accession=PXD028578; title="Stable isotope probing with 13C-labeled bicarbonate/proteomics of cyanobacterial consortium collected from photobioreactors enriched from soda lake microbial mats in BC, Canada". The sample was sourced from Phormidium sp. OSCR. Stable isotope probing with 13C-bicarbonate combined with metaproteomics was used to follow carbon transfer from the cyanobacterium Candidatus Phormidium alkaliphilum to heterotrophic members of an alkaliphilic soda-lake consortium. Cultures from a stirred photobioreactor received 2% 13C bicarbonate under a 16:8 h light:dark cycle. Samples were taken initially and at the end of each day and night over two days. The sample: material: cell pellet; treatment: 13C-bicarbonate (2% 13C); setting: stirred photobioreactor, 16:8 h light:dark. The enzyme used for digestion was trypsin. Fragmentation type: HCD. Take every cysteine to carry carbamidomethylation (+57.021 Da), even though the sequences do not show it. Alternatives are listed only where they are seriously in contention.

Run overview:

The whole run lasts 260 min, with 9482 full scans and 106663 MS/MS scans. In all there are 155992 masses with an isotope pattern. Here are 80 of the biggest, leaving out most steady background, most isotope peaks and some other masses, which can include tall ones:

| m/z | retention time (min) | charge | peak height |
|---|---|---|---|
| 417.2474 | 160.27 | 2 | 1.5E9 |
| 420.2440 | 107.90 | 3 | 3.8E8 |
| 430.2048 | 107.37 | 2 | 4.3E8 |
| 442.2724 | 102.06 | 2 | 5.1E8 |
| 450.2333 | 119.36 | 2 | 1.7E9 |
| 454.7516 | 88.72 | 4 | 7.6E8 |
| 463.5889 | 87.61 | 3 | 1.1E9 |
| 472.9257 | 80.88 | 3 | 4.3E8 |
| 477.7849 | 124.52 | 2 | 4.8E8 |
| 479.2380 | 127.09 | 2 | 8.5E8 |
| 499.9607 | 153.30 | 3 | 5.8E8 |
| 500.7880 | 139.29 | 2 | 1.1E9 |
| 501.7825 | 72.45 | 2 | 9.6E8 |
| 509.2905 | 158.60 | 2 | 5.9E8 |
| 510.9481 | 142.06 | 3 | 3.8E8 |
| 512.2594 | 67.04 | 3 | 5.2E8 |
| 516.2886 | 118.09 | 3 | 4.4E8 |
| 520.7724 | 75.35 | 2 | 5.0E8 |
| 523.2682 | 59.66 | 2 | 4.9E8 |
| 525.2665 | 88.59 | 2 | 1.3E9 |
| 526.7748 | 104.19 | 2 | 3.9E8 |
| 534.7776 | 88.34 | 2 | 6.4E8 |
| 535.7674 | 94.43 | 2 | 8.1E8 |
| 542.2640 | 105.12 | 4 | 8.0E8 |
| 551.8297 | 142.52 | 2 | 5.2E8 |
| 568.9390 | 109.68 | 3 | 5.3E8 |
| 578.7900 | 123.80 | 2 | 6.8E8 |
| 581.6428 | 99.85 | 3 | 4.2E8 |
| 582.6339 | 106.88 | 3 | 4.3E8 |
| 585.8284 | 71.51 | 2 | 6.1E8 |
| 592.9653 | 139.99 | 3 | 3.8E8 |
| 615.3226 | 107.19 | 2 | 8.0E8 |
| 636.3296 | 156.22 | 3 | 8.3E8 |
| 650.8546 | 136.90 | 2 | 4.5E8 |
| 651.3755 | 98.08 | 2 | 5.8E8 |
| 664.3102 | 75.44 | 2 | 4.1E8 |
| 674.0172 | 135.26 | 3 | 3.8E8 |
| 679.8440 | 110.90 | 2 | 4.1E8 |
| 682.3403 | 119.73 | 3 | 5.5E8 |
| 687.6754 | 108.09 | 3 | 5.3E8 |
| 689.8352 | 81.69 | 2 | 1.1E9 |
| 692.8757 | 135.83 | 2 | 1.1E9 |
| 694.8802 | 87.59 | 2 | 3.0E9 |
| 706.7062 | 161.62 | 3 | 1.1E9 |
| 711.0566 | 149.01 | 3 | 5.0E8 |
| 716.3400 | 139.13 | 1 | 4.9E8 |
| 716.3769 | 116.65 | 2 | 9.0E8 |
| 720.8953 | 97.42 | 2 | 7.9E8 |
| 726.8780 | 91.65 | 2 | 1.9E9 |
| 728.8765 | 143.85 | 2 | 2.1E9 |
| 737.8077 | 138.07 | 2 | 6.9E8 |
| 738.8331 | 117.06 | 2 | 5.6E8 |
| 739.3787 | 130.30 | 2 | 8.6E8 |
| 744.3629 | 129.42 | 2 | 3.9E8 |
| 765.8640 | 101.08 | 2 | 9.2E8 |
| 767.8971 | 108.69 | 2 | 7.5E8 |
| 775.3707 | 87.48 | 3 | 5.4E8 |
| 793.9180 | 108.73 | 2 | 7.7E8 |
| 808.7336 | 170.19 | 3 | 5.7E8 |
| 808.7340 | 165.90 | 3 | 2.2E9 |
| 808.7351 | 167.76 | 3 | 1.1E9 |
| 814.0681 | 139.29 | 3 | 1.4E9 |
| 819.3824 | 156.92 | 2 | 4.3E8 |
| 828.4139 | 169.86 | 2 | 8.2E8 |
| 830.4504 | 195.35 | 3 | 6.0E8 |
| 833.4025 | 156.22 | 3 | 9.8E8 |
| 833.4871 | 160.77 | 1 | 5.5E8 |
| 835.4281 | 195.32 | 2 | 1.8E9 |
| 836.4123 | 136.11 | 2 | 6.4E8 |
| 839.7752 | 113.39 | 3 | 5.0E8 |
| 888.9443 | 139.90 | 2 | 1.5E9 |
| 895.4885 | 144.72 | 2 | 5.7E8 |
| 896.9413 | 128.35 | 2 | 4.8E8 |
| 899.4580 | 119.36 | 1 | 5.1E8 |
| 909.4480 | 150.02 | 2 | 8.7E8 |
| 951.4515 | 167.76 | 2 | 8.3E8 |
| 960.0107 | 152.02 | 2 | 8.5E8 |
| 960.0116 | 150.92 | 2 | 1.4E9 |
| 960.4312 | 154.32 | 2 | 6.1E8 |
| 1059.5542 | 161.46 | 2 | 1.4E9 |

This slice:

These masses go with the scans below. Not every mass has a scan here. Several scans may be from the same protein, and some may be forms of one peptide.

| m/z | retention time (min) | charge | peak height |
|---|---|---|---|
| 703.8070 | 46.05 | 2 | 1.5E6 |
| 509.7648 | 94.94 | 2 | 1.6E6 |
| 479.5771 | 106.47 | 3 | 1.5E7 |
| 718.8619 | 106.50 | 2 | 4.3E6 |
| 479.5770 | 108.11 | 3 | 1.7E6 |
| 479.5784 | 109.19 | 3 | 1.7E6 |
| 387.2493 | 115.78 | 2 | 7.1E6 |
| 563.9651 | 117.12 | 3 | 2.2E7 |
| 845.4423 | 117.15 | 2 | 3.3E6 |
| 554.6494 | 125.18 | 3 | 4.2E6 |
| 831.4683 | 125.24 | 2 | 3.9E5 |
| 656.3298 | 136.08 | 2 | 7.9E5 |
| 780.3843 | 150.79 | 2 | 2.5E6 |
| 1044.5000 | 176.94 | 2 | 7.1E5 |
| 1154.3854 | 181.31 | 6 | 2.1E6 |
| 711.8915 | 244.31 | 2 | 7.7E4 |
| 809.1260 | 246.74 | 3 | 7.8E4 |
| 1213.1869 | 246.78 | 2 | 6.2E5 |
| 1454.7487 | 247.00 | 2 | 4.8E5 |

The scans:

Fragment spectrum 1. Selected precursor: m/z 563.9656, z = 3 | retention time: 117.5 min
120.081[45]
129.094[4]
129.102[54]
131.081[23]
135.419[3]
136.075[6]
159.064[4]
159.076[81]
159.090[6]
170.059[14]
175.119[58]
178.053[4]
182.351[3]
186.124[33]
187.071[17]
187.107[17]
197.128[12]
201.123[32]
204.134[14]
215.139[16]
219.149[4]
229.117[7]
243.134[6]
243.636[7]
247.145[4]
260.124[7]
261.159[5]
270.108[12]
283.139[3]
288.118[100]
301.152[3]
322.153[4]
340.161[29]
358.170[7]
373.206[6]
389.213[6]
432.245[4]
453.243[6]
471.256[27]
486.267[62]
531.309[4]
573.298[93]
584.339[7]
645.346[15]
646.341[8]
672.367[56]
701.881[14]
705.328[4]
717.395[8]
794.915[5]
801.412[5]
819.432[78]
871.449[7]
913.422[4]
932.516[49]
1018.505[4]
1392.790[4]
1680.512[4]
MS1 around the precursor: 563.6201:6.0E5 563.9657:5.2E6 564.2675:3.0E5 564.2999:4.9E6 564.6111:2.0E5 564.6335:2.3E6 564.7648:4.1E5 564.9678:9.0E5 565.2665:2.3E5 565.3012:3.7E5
Peak annotations: Imm-F (120.08), a2 (131.08), b2 (159.08), y1 (175.12), GK internal (186.12), GE internal (187.07), VS internal (187.11), PV internal (197.13), EI-CO internal (215.14), FV-CO internal (219.15), EI internal (243.13), y4(2+) (243.64), FV internal (247.15), a3 (260.12), IF internal (261.16), b3-H2O (270.11), b3 (288.12), DGK internal (301.15), GDGK internal (358.17), y3 (389.21), y4 (486.27), y5 (573.30), y12(2+) (645.35), y6 (672.37), y13(2+) (701.88), y15(2+) (794.92), y7 (819.43), b9 (871.45), y8 (932.52), b10 (1018.51)
ID: TGEIGDGKIFVSPVDR
Posterior probability: 99%

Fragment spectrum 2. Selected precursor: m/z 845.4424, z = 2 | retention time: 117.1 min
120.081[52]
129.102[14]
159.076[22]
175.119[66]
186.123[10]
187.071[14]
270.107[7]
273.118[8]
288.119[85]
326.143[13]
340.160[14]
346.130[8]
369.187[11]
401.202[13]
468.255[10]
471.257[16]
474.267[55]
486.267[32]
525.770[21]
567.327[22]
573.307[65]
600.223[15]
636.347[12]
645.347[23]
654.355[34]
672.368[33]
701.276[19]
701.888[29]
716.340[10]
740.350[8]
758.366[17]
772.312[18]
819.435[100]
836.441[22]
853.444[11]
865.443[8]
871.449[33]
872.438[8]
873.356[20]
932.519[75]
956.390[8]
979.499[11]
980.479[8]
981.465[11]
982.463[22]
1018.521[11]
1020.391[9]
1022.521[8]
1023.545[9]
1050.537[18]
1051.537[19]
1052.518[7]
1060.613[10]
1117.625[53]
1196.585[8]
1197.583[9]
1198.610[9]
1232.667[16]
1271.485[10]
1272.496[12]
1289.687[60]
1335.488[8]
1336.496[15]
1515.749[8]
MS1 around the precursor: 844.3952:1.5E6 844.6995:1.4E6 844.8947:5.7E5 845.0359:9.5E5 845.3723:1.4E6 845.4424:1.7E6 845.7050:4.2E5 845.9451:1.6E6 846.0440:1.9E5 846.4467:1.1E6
Same neutral mass as scan 1, in a different charge state and at about the same time. Shared peaks include that scan's b10, y1, y4, y6, y7, y8, y12(2+) and y13(2+).
Peak annotations: Imm-F (120.08), b2 (159.08), y1 (175.12), GK internal (186.12), GE internal (187.07), b3-H2O (270.11), y2-NH3 (273.12), b3 (288.12), b4 (401.20), y4-H2O (468.26), y4 (486.27), y12-H2O(2+) (636.35), y12(2+) (645.35), y6-H2O (654.36), y6 (672.37), y13(2+) (701.89), b8-H2O (740.35), b8 (758.37), y7 (819.44), precursor-H2O(2+) (836.44), b9-H2O (853.44), b9 (871.45), y8 (932.52), b10 (1018.52), y9 (1060.61), y10 (1117.63), y11 (1232.67), y12 (1289.69)
ID: TGEIGDGKIFVSPVDR
Posterior probability: 99%

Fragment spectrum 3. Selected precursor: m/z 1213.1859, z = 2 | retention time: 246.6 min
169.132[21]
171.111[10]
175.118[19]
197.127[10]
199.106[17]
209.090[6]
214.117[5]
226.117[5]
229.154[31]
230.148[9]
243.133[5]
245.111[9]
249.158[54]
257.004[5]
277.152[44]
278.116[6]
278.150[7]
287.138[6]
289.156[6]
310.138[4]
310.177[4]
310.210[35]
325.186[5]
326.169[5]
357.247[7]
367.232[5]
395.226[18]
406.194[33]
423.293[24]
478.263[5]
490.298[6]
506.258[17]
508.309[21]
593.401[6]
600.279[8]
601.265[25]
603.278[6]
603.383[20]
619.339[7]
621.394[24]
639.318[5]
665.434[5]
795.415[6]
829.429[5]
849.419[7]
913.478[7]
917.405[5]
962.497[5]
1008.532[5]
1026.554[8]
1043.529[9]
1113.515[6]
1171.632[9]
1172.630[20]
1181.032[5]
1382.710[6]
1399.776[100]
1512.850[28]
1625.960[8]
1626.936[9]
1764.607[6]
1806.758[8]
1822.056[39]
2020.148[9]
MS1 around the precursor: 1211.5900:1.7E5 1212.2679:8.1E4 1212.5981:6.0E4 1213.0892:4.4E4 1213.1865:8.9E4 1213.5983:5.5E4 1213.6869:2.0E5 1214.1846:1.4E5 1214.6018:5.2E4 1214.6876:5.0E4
Peak annotations: PV-CO internal (169.13), PT-CO internal (171.11), PV internal (197.13), PT internal (199.11), y2 (229.15), TK internal (230.15), IE internal (243.13), a2 (249.16), b2 (277.15), PVL internal (310.21), PIN internal (325.19), y3 (357.25), PTPV internal (395.23), b3 (406.19), PVLL internal (423.29), PTPVL internal (508.31), PTPVLL internal (621.39), y7 (849.42), b8 (913.48), y8 (962.50), y10-H2O (1171.63), y10-NH3 (1172.63), y12 (1399.78), y13 (1512.85), y14 (1625.96), y16 (1822.06), y18 (2020.15)
ID: YIEPTPVLLPINILEDFTKPL
Posterior probability: 90%

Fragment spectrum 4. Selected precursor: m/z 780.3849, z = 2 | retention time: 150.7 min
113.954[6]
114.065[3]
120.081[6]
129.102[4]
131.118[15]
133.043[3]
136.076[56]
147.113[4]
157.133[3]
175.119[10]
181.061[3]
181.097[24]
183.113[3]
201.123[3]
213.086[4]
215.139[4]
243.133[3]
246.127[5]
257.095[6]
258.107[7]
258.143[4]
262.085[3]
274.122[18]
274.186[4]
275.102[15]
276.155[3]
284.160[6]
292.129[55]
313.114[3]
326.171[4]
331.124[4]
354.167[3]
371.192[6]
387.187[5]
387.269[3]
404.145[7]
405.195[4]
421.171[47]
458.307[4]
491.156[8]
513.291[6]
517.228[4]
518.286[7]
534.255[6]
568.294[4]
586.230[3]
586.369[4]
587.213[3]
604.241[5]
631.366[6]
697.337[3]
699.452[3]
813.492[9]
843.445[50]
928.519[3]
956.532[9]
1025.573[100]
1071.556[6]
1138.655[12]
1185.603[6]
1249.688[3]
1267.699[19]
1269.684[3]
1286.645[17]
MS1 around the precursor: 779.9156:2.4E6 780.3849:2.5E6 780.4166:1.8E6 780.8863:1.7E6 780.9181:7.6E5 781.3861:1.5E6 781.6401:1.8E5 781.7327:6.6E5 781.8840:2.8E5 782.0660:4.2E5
Peak annotations: y1-H2O (129.10), Imm-C(cam) (133.04), y1 (147.11), a2 (246.13), y2-H2O (258.14), b2 (274.12), y2 (276.16), TND-H2O internal (313.11), DIP internal (326.17), TND internal (331.12), y3-H2O (387.19), y3 (405.20), CTND internal (491.16), y4 (518.29), PDILE internal (568.29), b5-H2O (586.23), b5-NH3 (587.21), b5 (604.24), y5 (631.37), PDILEE internal (697.34), y7 (843.45), y8 (956.53), y9 (1071.56), y10 (1185.60), y11 (1286.65)
ID: ICTNDIPDILEEK
Posterior probability: 99%

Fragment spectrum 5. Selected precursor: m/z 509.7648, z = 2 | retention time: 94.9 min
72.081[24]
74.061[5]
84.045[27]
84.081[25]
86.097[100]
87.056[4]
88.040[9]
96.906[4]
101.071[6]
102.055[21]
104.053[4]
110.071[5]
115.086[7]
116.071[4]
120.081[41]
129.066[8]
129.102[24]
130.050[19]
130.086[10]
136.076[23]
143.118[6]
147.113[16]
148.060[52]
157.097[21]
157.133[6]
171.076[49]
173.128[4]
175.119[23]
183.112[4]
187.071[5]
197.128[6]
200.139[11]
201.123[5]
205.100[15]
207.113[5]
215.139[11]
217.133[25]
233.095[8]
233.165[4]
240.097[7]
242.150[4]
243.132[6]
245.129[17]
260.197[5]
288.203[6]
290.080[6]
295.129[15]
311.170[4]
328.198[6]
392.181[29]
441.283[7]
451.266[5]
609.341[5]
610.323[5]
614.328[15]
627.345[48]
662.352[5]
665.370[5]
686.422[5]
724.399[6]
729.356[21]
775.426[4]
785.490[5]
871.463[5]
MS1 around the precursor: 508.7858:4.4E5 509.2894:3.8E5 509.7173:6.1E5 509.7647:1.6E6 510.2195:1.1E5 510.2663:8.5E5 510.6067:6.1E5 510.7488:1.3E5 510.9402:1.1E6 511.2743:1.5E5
Peak annotations: Imm-E-H2O (84.05), Imm-K-NH3 (84.08), Imm-L/I (86.10), Imm-Q (101.07), Imm-E (102.06), Imm-F (120.08), y1-H2O (130.05), y1 (148.06), b2-NH3 (183.11), b2 (200.14), y2 (295.13), b3-NH3 (311.17), b3 (328.20), y3 (392.18), b4 (441.28), b6-H2O (609.34), b6-NH3 (610.32), b6 (627.35), b7 (724.40), b8 (871.46)
ID: KAQLGEPFE
Posterior probability: 99%
Source protein: Photosystem II CP47 reaction center protein (psbB, A0A1U7J9U5, Phormidium tenue)

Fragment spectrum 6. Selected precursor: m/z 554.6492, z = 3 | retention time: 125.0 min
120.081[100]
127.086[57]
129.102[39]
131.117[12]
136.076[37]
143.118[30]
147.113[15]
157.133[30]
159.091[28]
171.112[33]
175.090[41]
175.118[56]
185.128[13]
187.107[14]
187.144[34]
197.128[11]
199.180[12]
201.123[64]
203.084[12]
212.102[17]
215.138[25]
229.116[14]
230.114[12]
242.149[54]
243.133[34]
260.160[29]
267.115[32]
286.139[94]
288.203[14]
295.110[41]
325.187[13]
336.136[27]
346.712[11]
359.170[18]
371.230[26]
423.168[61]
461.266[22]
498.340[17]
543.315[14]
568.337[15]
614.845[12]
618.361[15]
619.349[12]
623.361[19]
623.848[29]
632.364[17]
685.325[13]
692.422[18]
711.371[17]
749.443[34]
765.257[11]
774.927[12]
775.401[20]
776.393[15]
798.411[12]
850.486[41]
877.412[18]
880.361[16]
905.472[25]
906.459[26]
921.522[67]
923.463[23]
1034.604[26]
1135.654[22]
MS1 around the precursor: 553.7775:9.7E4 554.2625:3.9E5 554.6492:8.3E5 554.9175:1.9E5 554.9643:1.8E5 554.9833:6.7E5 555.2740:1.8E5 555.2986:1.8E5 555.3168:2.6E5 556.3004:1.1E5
Peak annotations: a2 (143.12), b2 (171.11), y1 (175.12), ATG-H2O internal (212.10), ATG internal (230.11), b3 (286.14), y2 (288.20), y6(2+) (346.71), y9(2+) (461.27), y4 (498.34), y11(2+) (568.34), y12-H2O(2+) (623.36), y12-NH3(2+) (623.85), y12(2+) (632.36), y6 (692.42), y7 (749.44), y15(2+) (774.93), y8 (850.49), y9 (921.52), y10 (1034.60), y11 (1135.65)
ID: LGDIQTIATGHGPILR
Posterior probability: 99%

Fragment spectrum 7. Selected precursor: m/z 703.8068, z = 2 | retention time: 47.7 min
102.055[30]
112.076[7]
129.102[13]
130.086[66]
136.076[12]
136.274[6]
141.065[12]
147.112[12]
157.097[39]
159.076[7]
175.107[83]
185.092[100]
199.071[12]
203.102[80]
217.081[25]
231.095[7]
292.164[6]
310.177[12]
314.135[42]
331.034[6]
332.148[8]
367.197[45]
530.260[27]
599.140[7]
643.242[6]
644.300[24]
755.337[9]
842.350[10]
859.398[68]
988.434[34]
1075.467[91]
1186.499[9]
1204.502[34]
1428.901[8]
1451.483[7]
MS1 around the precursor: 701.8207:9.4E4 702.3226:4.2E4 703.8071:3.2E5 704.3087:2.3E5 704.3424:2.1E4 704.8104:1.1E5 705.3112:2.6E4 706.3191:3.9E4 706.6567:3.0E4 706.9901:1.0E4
Peak annotations: Imm-E (102.06), y1-H2O (129.10), y1-NH3 (130.09), Imm-Y (136.08), y1 (147.11), a2 (175.11), b2-H2O (185.09), ES-H2O internal (199.07), b2 (203.10), ES internal (217.08), y2-H2O (292.16), y2 (310.18), b3-H2O (314.14), b3 (332.15), y3 (367.20), y4 (530.26), y5 (644.30), y6-NH3 (755.34), y7 (859.40), y8 (988.43), y9 (1075.47), y10-H2O (1186.50), y10 (1204.50)
ID: TTESESQNYGYK
Posterior probability: 99%

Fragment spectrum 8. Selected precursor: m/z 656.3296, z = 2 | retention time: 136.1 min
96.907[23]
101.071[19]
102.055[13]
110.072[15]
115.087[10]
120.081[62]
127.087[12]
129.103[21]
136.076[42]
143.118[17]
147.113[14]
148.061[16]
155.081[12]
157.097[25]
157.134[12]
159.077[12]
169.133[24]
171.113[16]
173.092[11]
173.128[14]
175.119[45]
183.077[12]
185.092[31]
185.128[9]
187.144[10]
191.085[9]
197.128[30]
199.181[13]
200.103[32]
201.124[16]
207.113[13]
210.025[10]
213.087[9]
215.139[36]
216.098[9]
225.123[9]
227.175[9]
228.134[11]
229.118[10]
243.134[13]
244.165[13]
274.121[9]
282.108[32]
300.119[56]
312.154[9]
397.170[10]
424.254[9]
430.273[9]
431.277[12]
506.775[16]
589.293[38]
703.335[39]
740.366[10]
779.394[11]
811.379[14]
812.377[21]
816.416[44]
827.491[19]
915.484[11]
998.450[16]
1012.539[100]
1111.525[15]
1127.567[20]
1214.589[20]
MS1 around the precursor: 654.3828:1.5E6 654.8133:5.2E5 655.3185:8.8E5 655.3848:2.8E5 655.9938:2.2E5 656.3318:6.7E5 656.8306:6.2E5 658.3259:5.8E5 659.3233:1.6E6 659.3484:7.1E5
Peak annotations: a2 (157.10), y1 (175.12), b2 (185.09), b3-H2O (282.11), b3 (300.12), DPV internal (312.15), b4 (397.17), PVLN internal (424.25), y8(2+) (506.78), y4 (589.29), y5 (703.34), y6 (816.42), y7 (915.48), y8 (1012.54), y9 (1127.57), y10 (1214.59)
ID: PSDPVLNPMWR
Posterior probability: 99%
Source protein: Photosystem II CP47 reaction center protein (psbB, A0A1U7J9U5, Phormidium tenue)

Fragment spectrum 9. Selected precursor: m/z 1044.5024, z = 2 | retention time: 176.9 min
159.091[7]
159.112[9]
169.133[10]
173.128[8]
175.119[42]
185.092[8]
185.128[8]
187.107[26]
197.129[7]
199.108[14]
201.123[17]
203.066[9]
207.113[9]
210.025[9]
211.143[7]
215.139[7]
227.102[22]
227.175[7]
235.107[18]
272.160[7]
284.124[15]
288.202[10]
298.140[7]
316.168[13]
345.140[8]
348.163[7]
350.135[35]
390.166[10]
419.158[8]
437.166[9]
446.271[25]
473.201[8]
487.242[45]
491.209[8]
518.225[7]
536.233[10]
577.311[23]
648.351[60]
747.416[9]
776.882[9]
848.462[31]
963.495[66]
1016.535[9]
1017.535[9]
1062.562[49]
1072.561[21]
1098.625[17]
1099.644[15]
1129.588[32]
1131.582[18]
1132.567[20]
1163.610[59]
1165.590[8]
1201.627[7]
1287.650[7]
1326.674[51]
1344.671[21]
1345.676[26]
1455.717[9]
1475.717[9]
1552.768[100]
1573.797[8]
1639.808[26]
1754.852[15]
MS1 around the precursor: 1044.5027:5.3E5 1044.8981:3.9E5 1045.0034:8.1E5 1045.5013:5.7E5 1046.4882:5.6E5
Peak annotations: a2 (159.11), TV-CO internal (173.13), y1 (175.12), SP internal (185.09), b2 (187.11), TL-H2O internal (197.13), PE-CO internal (199.11), TV internal (201.12), DS internal (203.07), SF-CO internal (207.11), TL internal (215.14), PE internal (227.10), SF internal (235.11), TVA internal (272.16), y2 (288.20), b3-H2O (316.17), SFD internal (350.14), PEY internal (390.17), SFDS internal (437.17), y4 (446.27), b5-H2O (518.23), b5 (536.23), y5 (577.31), y6 (648.35), y7 (747.42), y14(2+) (776.88), y8 (848.46), y9 (963.50), y10 (1062.56), y11 (1163.61), y12 (1326.67), y13 (1455.72), y14 (1552.77), y15 (1639.81)
ID: VSFDSPEYTVDTVAMGTLR
Posterior probability: 99%

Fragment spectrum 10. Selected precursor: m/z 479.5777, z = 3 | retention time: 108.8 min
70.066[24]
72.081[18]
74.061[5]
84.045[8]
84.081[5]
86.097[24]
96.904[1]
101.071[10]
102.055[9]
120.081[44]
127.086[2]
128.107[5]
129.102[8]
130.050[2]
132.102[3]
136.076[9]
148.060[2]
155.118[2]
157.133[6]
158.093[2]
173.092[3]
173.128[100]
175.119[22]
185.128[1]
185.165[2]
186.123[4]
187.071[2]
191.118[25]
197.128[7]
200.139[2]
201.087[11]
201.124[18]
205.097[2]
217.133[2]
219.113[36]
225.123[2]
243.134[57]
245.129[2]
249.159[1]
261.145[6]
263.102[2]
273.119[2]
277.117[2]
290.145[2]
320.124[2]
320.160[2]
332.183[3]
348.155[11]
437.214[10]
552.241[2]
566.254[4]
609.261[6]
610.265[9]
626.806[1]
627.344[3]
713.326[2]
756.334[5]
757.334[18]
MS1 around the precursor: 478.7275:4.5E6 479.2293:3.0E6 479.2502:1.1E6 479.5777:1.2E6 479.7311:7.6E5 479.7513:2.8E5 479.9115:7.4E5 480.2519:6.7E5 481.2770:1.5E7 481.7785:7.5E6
Relative to scan 5, this peptide measures about 418.20 Da heavier. The peaks in common include scan 5's b2 and b6. Shifted by that mass: that scan's y1 to 566.25 (y4 here), y2 to 713.33 (y5 here).
Peak annotations: Imm-P (70.07), Imm-E-H2O (84.05), Imm-K-NH3 (84.08), Imm-L/I (86.10), Imm-Q (101.07), Imm-E (102.06), Imm-F (120.08), y1-NH3 (158.09), y1 (175.12), b2 (200.14), y3(2+) (219.11), y2-NH3 (273.12), y2 (290.15), y3 (437.21), y4 (566.25), b6 (627.34), y5 (713.33)
ID: KAQLGEPFEFDR
Posterior probability: 99%
Source protein: Photosystem II CP47 reaction center protein (psbB, A0A1U7J9U5, Phormidium tenue)

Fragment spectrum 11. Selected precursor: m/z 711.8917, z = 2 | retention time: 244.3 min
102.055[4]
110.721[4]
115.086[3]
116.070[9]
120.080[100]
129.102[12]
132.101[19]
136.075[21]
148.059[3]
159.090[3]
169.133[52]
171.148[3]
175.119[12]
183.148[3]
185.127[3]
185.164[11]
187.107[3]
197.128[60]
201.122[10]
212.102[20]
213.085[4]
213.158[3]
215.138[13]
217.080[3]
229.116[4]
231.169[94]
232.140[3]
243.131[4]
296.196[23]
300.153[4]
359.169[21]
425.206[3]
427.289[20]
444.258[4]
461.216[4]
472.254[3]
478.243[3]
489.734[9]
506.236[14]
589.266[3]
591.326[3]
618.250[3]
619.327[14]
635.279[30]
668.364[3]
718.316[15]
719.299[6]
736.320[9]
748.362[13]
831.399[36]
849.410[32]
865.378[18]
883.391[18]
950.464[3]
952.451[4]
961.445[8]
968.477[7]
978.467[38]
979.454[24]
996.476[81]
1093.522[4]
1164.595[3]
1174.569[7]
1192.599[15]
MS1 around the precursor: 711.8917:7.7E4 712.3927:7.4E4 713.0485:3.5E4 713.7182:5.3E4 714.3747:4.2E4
Peak annotations: Imm-E (102.06), Imm-F (120.08), y1 (132.10), PV-CO internal (169.13), a2 (183.15), PV internal (197.13), PN internal (212.10), y2-H2O (213.16), y2 (231.17), PVV internal (296.20), PNF internal (359.17), y4 (427.29), a4 (444.26), b4 (472.25), PNFF internal (506.24), PNFFE internal (635.28), b6 (748.36), b7-H2O (831.40), b7 (849.41), a8 (968.48), b8-H2O (978.47), b8-NH3 (979.45), b8 (996.48), b9 (1093.52), a10 (1164.60), b10 (1192.60)
ID: LPNFFETFPVVL
Posterior probability: 90%
Source protein: Photosystem II CP47 reaction center protein (psbB, A0A1U7J9U5, Phormidium tenue)

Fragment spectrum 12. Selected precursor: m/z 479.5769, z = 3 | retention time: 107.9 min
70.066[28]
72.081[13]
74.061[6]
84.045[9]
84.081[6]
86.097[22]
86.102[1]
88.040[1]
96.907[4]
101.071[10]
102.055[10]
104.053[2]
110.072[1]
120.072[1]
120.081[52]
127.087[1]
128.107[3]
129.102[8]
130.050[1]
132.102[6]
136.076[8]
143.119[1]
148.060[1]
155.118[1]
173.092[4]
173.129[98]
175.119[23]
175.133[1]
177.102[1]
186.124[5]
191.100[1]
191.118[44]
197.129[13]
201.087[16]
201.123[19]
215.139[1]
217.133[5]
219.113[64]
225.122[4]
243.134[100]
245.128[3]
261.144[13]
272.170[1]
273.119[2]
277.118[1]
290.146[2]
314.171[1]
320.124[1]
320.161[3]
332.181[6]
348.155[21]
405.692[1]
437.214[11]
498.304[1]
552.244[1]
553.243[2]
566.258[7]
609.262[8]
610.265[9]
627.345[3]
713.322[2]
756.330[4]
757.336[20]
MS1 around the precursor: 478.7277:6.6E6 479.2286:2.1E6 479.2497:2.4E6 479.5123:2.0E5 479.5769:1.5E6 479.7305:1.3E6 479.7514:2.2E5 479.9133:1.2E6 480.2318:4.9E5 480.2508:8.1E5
The same precursor as scan 10. Shared peaks include that scan's b6, y1, y2, y3, y3(2+), y4 and y5.
Peak annotations: Imm-P (70.07), Imm-E-H2O (84.05), Imm-K-NH3 (84.08), Imm-L/I (86.10), Imm-D (88.04), Imm-Q (101.07), Imm-E (102.06), Imm-F (120.08), y1 (175.12), y3(2+) (219.11), y2-NH3 (273.12), y2 (290.15), y6(2+) (405.69), y3 (437.21), b5 (498.30), y4 (566.26), b6 (627.35), y5 (713.32)
ID: KAQLGEPFEFDR
Posterior probability: 99%
Source protein: Photosystem II CP47 reaction center protein (psbB, A0A1U7J9U5, Phormidium tenue)

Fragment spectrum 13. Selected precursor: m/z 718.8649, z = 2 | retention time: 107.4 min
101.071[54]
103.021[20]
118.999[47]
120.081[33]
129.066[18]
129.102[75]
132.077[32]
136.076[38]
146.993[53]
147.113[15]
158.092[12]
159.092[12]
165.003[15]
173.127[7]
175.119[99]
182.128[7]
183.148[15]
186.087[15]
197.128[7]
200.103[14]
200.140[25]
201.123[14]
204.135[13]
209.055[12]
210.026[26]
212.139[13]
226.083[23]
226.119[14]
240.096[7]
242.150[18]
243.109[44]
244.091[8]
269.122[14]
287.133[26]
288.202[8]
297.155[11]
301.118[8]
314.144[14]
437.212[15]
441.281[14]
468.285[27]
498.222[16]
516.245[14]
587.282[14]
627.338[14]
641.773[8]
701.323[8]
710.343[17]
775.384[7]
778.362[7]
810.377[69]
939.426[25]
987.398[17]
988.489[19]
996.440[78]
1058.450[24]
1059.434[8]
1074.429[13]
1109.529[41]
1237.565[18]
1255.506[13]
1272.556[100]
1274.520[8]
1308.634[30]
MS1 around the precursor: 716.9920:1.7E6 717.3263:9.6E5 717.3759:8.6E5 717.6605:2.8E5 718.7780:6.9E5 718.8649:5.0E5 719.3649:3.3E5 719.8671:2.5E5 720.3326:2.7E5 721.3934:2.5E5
Same neutral mass as scan 10, at another charge. The peaks in common include scan 10's b2, b6, y1 and y3.
Peak annotations: Imm-Q (101.07), Imm-F (120.08), y1-NH3 (158.09), y1 (175.12), b2-H2O (182.13), b2 (200.14), y3 (437.21), b4 (441.28), b6 (627.34), precursor-NH3(2+) (710.34), y6 (810.38), y7 (939.43), y8 (996.44), y9 (1109.53), y10 (1237.57), y11 (1308.63)
ID: KAQLGEPFEFDR
Posterior probability: 99%
Source protein: Photosystem II CP47 reaction center protein (psbB, A0A1U7J9U5, Phormidium tenue)

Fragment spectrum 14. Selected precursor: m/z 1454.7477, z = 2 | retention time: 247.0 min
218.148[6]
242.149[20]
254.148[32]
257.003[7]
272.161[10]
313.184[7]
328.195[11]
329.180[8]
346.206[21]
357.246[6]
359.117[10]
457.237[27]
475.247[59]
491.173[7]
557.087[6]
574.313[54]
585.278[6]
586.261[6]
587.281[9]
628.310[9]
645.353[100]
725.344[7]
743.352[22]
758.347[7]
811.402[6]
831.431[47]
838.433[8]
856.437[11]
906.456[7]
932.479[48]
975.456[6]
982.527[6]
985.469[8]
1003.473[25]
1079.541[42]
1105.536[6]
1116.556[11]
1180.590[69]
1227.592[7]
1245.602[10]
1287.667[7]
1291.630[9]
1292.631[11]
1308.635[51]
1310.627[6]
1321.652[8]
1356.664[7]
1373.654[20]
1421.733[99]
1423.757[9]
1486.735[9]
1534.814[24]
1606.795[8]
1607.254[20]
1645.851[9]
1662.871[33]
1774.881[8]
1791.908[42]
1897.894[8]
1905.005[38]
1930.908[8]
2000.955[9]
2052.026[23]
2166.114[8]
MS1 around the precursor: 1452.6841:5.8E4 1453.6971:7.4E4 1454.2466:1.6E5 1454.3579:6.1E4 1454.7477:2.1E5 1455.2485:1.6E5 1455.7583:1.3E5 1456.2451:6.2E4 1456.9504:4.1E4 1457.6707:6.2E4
Peak annotations: y2 (218.15), b3-H2O (254.15), b3 (272.16), b7-H2O (725.34), b7 (743.35), b8-H2O (838.43), b8 (856.44), b9-H2O (985.47), b9 (1003.47), b10 (1116.56), b11-H2O (1227.59), b11 (1245.60), y11-NH3 (1292.63), b12 (1373.65), b13 (1486.74)
ID: LSALQDDLM(+15.99)LEQILQ(+0.98)TFTWAVEKAK
Posterior probability: 65%
Also possible: LSALQDDLM(+15.99)LEQILQTFTWAVEKAK as its M+1 isotope (confidence 20%); something unlisted (confidence 15%)

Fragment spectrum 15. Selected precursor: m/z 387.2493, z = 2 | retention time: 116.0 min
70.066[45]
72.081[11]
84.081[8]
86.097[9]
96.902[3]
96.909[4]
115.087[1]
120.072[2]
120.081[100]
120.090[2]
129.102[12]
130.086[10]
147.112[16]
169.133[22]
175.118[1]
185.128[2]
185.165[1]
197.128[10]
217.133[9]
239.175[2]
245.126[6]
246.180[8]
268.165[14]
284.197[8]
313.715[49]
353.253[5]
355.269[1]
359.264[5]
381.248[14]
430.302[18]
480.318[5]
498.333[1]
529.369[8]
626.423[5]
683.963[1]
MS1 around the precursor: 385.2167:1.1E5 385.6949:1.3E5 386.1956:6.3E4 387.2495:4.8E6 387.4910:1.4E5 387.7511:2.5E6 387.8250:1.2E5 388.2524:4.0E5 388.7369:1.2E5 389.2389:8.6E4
Peak annotations: Imm-P (70.07), Imm-V (72.08), Imm-K-NH3 (84.08), Imm-L/I (86.10), Imm-F (120.08), y1-H2O (129.10), y1-NH3 (130.09), y1 (147.11), PV-CO internal (169.13), AL internal (185.13), PV internal (197.13), a2 (217.13), b2 (245.13), y2 (246.18), PVA internal (268.17), VAL internal (284.20), y6(2+) (313.72), y3 (359.26), PVAL internal (381.25), y4 (430.30), PVALV internal (480.32), y5 (529.37), y6 (626.42)
ID: FPVALVK
Posterior probability: 99%

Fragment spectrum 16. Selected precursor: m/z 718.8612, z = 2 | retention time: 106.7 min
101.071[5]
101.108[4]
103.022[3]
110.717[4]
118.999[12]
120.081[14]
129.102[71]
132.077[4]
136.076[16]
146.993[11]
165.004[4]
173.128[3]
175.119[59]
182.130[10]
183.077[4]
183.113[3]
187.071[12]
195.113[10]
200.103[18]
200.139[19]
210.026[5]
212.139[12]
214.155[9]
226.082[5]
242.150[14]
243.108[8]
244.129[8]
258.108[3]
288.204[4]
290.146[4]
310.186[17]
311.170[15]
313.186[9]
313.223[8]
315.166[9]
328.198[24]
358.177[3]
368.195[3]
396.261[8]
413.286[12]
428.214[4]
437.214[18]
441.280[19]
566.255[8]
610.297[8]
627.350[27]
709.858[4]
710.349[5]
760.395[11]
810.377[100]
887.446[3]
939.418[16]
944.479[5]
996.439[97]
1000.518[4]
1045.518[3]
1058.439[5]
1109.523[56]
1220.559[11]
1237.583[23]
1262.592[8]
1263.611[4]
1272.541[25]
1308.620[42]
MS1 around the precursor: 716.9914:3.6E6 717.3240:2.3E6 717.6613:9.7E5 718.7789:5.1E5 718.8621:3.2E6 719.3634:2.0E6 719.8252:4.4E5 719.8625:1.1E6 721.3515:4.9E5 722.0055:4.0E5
Same neutral mass as scan 12, in a different charge state. Shared peaks include that scan's b6, y1, y2, y3 and y4.
Peak annotations: Imm-Q (101.07), a1 (101.11), Imm-F (120.08), y1 (175.12), b2-H2O (182.13), b2-NH3 (183.11), GE internal (187.07), AQ internal (200.10), b2 (200.14), QL-CO internal (214.16), QL internal (242.15), y2 (290.15), b3-H2O (310.19), b3-NH3 (311.17), AQL internal (313.19), b3 (328.20), a4 (413.29), QLGE internal (428.21), y3 (437.21), b4 (441.28), y4 (566.26), b6 (627.35), precursor-H2O(2+) (709.86), precursor-NH3(2+) (710.35), y6 (810.38), y7 (939.42), y8 (996.44), b9 (1000.52), y9 (1109.52), y10-NH3 (1220.56), y10 (1237.58), b11 (1262.59), y11 (1308.62)
ID: KAQLGEPFEFDR
Posterior probability: 99%
Source protein: Photosystem II CP47 reaction center protein (psbB, A0A1U7J9U5, Phormidium tenue)

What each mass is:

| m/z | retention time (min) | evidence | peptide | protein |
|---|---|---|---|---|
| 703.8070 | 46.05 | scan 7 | TTESESQNYGYK | - |
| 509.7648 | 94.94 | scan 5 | KAQLGEPFE | psbB |
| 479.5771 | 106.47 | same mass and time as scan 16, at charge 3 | KAQLGEPFEFDR | psbB |
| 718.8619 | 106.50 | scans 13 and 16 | KAQLGEPFEFDR | psbB |
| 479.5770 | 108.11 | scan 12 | KAQLGEPFEFDR | psbB |
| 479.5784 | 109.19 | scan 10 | KAQLGEPFEFDR | psbB |
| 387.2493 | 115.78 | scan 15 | FPVALVK | - |
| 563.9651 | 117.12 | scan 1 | TGEIGDGKIFVSPVDR | - |
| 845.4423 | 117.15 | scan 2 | TGEIGDGKIFVSPVDR | - |
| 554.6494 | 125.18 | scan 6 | LGDIQTIATGHGPILR | - |
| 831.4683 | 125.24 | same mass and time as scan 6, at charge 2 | LGDIQTIATGHGPILR | - |
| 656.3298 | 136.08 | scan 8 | PSDPVLNPMWR | psbB |
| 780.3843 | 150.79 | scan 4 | ICTNDIPDILEEK | - |
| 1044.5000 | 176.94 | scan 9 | VSFDSPEYTVDTVAMGTLR | - |
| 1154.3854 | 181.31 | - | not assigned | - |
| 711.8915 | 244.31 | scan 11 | LPNFFETFPVVL | psbB |
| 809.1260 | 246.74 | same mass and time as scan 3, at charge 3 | YIEPTPVLLPINILEDFTKPL | - |
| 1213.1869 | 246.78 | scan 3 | YIEPTPVLLPINILEDFTKPL | - |
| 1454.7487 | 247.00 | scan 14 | LSALQDDLM(+15.99)LEQILQ(+0.98)TFTWAVEKAK (uncertain) | - |

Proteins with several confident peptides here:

- Scans 5, 8, 10, 11, 12, 13 and 16: 4 peptides of Photosystem II CP47 reaction center protein (psbB, A0A1U7J9U5, Phormidium tenue). These scans cover residues 47-57, 359-370 and 423-434 of its 510 residues.